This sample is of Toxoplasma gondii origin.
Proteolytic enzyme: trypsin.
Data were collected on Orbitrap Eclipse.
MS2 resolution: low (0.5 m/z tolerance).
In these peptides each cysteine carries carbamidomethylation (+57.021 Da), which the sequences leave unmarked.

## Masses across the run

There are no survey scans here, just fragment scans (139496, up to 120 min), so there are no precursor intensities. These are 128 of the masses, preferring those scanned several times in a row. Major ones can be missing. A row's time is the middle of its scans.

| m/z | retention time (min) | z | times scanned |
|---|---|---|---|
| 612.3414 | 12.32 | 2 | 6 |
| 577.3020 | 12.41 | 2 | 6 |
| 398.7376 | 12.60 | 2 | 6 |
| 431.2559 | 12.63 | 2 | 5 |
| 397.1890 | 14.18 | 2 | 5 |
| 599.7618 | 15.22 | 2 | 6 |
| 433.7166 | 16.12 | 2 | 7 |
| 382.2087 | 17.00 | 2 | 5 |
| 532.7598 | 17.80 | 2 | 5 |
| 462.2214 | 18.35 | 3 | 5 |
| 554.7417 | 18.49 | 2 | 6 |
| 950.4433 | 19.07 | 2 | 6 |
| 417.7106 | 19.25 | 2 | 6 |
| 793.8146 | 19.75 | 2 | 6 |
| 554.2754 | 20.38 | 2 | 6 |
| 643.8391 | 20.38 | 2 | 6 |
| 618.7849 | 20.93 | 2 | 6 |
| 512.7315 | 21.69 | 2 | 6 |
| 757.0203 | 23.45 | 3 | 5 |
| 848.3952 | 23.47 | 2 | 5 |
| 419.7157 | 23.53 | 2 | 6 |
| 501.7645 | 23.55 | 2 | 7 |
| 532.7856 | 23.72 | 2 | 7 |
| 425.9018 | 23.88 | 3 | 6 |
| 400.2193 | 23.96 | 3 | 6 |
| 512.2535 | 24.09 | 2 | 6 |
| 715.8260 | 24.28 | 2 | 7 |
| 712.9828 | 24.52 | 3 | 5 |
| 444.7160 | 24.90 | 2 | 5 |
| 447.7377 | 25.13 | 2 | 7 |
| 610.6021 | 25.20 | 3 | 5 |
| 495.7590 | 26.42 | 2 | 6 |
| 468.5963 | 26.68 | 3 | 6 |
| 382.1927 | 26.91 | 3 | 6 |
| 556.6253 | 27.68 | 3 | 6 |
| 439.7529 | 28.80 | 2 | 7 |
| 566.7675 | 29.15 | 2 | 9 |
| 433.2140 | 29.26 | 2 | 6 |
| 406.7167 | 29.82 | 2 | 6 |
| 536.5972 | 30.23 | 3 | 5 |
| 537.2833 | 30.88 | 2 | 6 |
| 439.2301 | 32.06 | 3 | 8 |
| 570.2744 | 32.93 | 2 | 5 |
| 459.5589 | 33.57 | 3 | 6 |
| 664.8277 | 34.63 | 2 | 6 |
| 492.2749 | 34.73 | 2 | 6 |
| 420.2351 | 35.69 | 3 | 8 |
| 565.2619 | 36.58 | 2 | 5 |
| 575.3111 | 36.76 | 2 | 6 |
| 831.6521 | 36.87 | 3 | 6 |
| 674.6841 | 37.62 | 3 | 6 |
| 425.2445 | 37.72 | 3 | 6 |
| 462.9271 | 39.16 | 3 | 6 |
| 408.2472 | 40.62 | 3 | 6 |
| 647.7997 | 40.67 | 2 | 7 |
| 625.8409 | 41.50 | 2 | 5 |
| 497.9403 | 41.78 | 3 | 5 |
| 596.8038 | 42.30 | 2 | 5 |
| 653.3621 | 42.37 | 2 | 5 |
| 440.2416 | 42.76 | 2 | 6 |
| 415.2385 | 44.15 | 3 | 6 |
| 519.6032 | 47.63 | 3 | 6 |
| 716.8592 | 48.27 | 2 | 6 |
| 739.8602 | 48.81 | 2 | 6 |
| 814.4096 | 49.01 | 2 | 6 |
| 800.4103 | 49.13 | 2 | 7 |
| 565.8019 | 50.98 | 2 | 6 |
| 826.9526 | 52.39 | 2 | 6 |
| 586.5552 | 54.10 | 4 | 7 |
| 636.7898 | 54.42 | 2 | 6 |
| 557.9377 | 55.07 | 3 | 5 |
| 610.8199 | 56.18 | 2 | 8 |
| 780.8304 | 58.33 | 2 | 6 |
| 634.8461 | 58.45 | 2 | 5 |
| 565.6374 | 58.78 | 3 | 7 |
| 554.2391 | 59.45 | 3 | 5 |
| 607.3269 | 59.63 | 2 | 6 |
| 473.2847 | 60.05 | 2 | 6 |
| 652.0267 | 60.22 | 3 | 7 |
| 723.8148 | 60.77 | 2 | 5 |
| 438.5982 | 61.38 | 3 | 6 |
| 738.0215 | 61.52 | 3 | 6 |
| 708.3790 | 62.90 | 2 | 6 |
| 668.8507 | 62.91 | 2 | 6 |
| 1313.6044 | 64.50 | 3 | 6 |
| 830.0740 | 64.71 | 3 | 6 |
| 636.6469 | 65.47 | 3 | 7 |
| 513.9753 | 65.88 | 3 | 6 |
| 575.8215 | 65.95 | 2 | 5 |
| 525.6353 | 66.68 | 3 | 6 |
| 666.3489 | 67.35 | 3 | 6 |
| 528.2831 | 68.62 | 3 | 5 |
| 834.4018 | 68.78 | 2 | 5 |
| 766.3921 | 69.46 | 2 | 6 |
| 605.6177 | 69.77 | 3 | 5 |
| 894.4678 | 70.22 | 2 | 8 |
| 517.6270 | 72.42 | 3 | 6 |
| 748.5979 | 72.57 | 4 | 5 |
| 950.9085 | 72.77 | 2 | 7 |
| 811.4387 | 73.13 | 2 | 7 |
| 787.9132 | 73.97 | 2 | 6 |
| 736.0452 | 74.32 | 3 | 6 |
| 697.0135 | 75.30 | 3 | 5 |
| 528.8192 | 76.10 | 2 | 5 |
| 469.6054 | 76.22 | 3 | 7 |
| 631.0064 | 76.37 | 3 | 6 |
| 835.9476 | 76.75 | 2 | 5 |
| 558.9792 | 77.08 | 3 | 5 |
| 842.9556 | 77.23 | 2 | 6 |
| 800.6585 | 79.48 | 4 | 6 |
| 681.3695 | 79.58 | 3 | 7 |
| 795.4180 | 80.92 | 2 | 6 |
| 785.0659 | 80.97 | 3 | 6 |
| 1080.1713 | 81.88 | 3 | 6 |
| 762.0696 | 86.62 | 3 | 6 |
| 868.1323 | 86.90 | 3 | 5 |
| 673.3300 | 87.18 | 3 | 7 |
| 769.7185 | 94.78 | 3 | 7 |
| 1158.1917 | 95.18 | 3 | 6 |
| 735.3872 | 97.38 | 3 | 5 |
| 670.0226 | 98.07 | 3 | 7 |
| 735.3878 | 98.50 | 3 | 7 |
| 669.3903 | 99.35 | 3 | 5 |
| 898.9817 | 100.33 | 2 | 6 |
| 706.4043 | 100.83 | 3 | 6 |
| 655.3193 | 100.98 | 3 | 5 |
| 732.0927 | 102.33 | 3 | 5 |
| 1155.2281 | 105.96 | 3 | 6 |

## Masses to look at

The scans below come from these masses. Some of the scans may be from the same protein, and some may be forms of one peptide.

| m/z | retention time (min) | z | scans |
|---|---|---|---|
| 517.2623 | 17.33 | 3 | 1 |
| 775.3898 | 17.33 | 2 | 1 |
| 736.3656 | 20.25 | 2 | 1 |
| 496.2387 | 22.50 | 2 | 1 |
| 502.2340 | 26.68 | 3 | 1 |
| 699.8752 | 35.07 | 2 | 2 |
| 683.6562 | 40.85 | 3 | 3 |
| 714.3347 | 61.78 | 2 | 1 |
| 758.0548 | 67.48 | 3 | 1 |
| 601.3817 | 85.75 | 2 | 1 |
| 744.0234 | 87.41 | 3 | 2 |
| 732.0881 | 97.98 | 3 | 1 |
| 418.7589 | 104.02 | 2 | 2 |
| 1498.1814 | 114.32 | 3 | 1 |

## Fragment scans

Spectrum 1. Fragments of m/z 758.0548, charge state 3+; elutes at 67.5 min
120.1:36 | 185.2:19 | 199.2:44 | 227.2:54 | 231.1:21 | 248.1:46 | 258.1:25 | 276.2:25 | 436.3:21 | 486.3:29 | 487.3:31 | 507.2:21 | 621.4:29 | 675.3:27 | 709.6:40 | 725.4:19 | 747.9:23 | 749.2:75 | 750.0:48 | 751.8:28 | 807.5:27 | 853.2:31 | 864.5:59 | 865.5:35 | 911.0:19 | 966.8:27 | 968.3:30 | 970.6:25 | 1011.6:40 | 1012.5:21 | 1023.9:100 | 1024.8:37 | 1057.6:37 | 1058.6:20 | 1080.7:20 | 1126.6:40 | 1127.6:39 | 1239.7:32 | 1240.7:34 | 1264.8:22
Top hit: ILLLDSDEVEKQDVTACAPR, probability 90%
From: Signal recognition particle subunit SRP72 (TGME49_275802, S8GJ89)
Assignments: 1023.9 is y18 2+, 227.2 is b2, 199.2 is a2, 853.2 is y15 2+, 486.3 is y4-NH3, 751.8 is y13 2+, 675.3 is y6, 966.8 is y17 2+, 970.6 is a9

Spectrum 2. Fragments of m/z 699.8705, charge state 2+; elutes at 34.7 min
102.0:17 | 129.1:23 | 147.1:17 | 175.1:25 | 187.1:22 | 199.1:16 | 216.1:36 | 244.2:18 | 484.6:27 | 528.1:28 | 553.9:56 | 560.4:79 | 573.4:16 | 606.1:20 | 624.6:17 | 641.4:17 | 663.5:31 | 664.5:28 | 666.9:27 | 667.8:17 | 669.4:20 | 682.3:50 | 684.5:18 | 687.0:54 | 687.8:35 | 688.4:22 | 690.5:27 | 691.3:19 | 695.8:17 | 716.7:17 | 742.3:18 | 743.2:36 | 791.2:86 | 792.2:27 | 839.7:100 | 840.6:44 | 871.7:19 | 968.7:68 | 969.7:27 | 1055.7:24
Top hit: SQQSPGGALGLAAGGK, probability 90%
From: Uncharacterized protein (TGME49_216210, S8ETA5)
Assignments: 968.7 is y12, 216.1 is b2, 969.7 is y12 iso1, 1055.7 is y13, 129.1 is y1-H2O, 187.1 is y2-NH3, 669.4 is y8-NH3, 871.7 is y11, 244.2 is y3-NH3, 147.1 is y1, 573.4 is y7, 199.1 is b2-NH3

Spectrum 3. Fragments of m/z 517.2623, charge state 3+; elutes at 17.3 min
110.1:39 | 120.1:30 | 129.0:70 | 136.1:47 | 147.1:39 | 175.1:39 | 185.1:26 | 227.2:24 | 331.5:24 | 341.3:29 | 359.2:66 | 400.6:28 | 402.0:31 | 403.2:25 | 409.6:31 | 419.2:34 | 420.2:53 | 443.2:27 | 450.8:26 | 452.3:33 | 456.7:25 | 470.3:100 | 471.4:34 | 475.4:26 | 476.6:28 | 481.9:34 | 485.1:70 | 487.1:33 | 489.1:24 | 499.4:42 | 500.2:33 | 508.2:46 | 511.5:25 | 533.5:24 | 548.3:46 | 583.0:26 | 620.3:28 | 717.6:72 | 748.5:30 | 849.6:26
Top hit: INDKETTSLTDNAK, probability 98%
From: 60S ribosomal protein L7-B, putative (TGME49_250730, A0A125YXK1)
Assignments: 548.3 is y5, 147.1 is y1, 402.0 is b7 2+, 748.5 is y7, 849.6 is y8, 511.5 is precursor-H2O 3+, 331.5 is y6 2+

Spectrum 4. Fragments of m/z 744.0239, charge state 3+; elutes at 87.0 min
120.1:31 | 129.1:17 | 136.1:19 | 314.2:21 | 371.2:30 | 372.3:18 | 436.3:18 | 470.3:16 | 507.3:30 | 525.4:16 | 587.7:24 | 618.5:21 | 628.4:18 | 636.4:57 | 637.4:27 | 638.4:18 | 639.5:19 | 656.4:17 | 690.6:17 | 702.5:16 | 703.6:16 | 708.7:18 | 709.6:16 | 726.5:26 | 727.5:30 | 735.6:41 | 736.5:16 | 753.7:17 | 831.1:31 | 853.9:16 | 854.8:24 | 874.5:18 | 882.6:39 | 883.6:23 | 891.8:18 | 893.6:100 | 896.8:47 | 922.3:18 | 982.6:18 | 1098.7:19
Top hit: SAASLLLAEEM(ox)SEFVEASSSR, probability 90%
From: Uncharacterized protein (TGME49_216210, S8ETA5)
Assignments: 636.4 is y6, 735.6 is y7, 882.6 is y8, 120.1 is imm. F, 727.5 is b8, 507.3 is y5, 637.4 is y6 iso1, 883.6 is y8 iso1, 618.5 is y6-H2O, 1098.7 is y10, 436.3 is y4, 656.4 is b7, 736.5 is y7 iso1, 525.4 is b6-H2O

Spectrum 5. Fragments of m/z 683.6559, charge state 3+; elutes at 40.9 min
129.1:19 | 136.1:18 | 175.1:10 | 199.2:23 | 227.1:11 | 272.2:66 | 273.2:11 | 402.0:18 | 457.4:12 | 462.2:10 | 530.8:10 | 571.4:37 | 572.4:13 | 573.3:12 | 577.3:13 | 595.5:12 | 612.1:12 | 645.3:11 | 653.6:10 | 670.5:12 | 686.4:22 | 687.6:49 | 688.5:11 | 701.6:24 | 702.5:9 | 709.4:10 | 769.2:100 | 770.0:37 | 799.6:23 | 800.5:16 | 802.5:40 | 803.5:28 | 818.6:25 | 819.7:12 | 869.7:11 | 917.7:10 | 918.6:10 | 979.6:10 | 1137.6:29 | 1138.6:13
Top hit: AAAAASHEPESDILDPSDPR, probability 90%
From: DNA-directed RNA polymerase II RPB6 (POLR2F, A0A125YFP4)
Assignments: 272.2 is y2, 571.4 is y5, 1137.6 is b12, 799.6 is y7, 686.4 is y6, 572.4 is y5 iso1, 1138.6 is b12 iso1, 709.4 is b8, 918.6 is y17 2+, 175.1 is y1

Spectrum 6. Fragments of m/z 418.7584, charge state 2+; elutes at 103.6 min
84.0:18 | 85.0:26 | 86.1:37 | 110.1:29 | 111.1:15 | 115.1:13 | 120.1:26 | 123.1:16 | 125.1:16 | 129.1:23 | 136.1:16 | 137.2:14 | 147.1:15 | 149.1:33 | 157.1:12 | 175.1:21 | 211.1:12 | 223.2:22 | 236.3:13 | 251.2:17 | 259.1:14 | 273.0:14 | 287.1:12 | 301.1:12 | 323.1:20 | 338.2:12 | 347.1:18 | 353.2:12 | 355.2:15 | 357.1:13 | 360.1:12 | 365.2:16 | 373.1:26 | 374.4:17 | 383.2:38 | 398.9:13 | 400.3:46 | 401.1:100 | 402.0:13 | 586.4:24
Top hit: unknown

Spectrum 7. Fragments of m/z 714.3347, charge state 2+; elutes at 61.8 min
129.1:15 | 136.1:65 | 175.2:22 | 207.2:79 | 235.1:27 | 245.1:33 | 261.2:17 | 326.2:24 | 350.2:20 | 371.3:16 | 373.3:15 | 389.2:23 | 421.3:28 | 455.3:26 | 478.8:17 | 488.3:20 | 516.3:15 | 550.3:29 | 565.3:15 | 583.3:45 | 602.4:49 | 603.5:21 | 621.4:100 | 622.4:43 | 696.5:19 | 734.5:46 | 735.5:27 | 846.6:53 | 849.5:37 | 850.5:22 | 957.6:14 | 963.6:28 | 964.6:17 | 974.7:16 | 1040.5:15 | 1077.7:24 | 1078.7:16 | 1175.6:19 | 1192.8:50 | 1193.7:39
Top hit: no confident match

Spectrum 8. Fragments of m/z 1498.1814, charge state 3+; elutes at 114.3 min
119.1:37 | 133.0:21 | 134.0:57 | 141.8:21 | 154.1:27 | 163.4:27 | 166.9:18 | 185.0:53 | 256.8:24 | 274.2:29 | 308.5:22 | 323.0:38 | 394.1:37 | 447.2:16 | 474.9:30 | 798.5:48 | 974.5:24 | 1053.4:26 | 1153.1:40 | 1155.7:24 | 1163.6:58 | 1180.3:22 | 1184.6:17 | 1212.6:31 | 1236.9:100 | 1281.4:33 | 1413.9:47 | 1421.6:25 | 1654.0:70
Top hit: none found

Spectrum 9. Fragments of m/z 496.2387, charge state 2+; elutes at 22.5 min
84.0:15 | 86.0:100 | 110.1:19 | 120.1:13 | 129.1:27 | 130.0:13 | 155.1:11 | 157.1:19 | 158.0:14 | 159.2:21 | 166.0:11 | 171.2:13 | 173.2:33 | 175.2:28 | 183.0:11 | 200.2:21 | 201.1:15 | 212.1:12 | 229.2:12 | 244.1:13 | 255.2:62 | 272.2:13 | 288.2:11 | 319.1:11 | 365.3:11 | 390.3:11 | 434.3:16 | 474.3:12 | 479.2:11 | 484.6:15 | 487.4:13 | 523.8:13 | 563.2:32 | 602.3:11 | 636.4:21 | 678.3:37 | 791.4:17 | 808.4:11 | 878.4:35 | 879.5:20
Top hit: LSLDEDSGR, probability 99%
From: Signal recognition particle subunit SRP72 (TGME49_275802, S8GJ89)
Assignments: 678.3 is y6, 878.4 is y8, 173.2 is a2, 563.2 is y5, 175.2 is y1, 879.5 is y8 iso1, 157.1 is y1-H2O, 791.4 is y7, 434.3 is y4, 201.1 is b2, 487.4 is precursor-H2O 2+, 319.1 is y3

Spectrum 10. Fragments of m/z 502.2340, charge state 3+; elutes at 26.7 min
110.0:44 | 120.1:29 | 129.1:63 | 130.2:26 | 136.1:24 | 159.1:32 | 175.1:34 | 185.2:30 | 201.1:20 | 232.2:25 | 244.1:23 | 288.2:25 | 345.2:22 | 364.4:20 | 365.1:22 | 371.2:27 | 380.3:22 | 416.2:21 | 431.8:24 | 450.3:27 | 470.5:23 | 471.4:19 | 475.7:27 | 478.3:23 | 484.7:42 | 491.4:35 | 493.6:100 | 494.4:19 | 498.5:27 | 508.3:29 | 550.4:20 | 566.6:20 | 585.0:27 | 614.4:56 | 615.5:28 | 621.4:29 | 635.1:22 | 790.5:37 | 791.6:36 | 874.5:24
Top hit: no confident match

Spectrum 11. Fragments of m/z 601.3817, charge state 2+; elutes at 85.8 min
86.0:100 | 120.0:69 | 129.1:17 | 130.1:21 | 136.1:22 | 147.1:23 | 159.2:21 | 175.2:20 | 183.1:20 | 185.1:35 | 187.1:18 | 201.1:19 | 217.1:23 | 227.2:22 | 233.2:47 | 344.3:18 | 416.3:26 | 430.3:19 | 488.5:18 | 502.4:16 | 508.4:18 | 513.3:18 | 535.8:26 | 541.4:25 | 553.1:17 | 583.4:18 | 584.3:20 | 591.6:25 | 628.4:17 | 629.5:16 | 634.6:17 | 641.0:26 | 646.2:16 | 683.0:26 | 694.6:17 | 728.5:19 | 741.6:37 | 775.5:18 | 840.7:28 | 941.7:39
Top hit: LFTVLSPALLK, probability 99%
From: Uncharacterized protein (TGME49_216210, S8ETA5)
Assignments: 120.0 is imm. F, 233.2 is a2, 941.7 is y9, 741.6 is y7, 840.7 is y8, 541.4 is y5, 147.1 is y1, 130.1 is y1-NH3, 344.3 is b3-H2O, 628.4 is y6, 129.1 is y1-H2O

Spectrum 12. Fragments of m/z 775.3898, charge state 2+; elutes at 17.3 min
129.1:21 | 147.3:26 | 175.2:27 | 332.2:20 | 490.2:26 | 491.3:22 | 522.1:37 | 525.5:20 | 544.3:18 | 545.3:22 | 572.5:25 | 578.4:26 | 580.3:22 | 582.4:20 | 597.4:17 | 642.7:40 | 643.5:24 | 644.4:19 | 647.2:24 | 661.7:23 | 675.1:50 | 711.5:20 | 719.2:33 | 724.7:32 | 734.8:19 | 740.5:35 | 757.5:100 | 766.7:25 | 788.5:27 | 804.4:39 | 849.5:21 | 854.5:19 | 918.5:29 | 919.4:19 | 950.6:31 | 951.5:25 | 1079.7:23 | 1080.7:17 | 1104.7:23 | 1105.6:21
Top hit: INDKETTSLTDNAK, probability 99%
From: 60S ribosomal protein L7-B, putative (TGME49_250730, A0A125YXK1)
Assignments: 719.2 is y13 2+, 950.6 is y9, 147.3 is y1, 766.7 is precursor-H2O 2+, 572.5 is a5, 661.7 is y6 or y12 2+, 1079.7 is y10, 129.1 is y1-H2O, 849.5 is y8, 582.4 is b5-H2O, 332.2 is y3, 1080.7 is y10 iso1

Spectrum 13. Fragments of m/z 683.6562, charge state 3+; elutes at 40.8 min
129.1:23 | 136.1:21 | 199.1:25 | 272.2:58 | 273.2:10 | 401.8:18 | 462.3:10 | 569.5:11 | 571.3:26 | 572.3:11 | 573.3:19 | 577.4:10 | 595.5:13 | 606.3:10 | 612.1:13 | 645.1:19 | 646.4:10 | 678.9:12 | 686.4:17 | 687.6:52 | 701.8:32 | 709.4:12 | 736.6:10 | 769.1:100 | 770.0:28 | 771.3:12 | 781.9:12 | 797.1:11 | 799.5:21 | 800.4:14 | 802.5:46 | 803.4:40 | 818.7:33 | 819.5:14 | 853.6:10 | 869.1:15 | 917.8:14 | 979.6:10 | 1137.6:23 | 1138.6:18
The same precursor as scan 5 and at about the same time. The peaks in common include scan 5's b8, b12, y2, y5, y6 and y7.
Top hit: AAAAASHEPESDILDPSDPR, probability 90%
From: DNA-directed RNA polymerase II RPB6 (POLR2F, A0A125YFP4)
Assignments: 272.2 is y2, 571.3 is y5, 1137.6 is b12, 799.5 is y7, 1138.6 is b12 iso1, 686.4 is y6, 800.4 is y7 iso1, 709.4 is b8, 569.5 is b12 2+, 572.3 is y5 iso1

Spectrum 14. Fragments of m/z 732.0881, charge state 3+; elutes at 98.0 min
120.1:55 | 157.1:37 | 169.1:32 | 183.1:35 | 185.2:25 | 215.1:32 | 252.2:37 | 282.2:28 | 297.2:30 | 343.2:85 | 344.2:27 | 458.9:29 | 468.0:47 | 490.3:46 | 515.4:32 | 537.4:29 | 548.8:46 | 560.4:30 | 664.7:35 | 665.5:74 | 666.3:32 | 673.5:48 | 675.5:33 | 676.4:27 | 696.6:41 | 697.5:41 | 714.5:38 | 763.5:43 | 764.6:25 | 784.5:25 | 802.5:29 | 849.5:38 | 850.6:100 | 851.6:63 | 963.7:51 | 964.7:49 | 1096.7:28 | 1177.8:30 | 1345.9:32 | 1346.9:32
Top hit: ALPLASPAQPATLLSSSVFPVK, probability 90%
From: Uncharacterized protein (TGME49_216210, S8ETA5)
Assignments: 850.6 is y8, 343.2 is y3, 851.6 is y8 iso1, 120.1 is imm. F, 963.7 is y9, 490.3 is y4, 763.5 is y7, 849.5 is b9, 157.1 is a2, 1346.9 is y13 iso1, 1345.9 is y13, 1177.8 is y11, 282.2 is b3, 676.4 is y6, 764.6 is y7 iso1, 185.2 is b2

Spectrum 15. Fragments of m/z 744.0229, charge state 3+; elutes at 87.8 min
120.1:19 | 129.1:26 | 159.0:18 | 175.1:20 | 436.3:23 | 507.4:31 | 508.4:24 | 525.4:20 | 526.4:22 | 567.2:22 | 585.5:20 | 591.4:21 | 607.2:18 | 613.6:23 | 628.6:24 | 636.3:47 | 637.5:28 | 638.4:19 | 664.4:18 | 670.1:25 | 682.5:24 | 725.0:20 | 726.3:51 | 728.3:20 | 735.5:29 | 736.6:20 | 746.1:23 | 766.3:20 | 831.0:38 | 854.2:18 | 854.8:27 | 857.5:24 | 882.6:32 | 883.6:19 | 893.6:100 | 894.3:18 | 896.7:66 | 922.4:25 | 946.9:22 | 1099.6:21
Same precursor as scan 4. Recurring here: scan 4's y4, y5, y6, y7 and y8.
Top hit: SAASLLLAEEM(ox)SEFVEASSSR, probability 90%
From: Uncharacterized protein (TGME49_216210, S8ETA5)
Assignments: 636.3 is y6, 882.6 is y8, 507.4 is y5, 735.5 is y7, 628.6 is a7, 436.3 is y4, 567.2 is b11 2+, 525.4 is b6-H2O, 175.1 is y1, 883.6 is y8 iso1, 120.1 is imm. F

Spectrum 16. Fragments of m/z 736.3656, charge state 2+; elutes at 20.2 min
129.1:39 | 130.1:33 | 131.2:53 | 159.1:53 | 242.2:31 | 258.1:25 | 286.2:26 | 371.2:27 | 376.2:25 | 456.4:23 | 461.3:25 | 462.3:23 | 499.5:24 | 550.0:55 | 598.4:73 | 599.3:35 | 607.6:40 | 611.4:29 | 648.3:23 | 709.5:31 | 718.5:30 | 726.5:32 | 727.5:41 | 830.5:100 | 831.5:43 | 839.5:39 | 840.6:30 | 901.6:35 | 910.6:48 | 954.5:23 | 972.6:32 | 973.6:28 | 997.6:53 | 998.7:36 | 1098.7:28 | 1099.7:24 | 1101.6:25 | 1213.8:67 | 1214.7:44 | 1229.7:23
Top hit: SAVDTSALQHEGGAK selected as M+1, probability 99%
From: 60S ribosomal protein L7-B, putative (TGME49_250730, A0A125YXK1)
Assignments: 598.4 is y6, 1213.8 is y12, 550.0 is y11 2+, 159.1 is b2, 997.6 is y10, 131.2 is a2, 910.6 is y9, 1214.7 is y12 iso1, 607.6 is y12 2+, 129.1 is y1-H2O, 839.5 is y8, 998.7 is y10 iso1, 599.3 is y6 iso1, 726.5 is y7, 1098.7 is y11, 461.3 is y5, 1099.7 is y11 iso1, 499.5 is y10 2+, 456.4 is b5-H2O

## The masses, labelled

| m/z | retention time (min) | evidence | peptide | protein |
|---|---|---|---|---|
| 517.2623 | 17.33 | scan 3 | INDKETTSLTDNAK | 60S ribosomal protein L7-B, putative (A0A125YXK1) |
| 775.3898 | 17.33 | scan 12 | INDKETTSLTDNAK | 60S ribosomal protein L7-B, putative (A0A125YXK1) |
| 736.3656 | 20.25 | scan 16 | SAVDTSALQHEGGAK selected as M+1 | 60S ribosomal protein L7-B, putative (A0A125YXK1) |
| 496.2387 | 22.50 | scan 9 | LSLDEDSGR | Signal recognition particle subunit SRP72 (S8GJ89) |
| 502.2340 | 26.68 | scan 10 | unassigned | - |
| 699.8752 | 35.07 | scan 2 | SQQSPGGALGLAAGGK | Uncharacterized protein (S8ETA5) |
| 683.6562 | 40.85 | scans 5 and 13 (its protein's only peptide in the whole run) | AAAAASHEPESDILDPSDPR | POLR2F (rests on one peptide) |
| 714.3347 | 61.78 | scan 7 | unassigned | - |
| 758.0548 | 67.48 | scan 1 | ILLLDSDEVEKQDVTACAPR | Signal recognition particle subunit SRP72 (S8GJ89) |
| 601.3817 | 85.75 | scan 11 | LFTVLSPALLK | Uncharacterized protein (S8ETA5) |
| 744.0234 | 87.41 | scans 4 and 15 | SAASLLLAEEM(ox)SEFVEASSSR | Uncharacterized protein (S8ETA5) |
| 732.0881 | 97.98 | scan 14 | ALPLASPAQPATLLSSSVFPVK | Uncharacterized protein (S8ETA5) |
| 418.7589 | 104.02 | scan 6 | unassigned | - |
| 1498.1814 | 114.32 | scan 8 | unassigned | - |

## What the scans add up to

- Scans 1 and 9: 2 peptides of Signal recognition particle subunit SRP72 (TGME49_275802, S8GJ89). These scans cover residues 44-52 and 601-620 of its 730 residues.
- Scans 2, 4, 11, 14 and 15: 4 peptides of Uncharacterized protein (TGME49_216210, S8ETA5). These scans cover residues 670-680, 836-857, 949-969 and 2006-2021 of its 5565 residues.
- Scans 3, 12 and 16: 2 peptides of 60S ribosomal protein L7-B, putative (TGME49_250730, A0A125YXK1). These scans cover residues 7-21 and 184-197 of its 267 residues.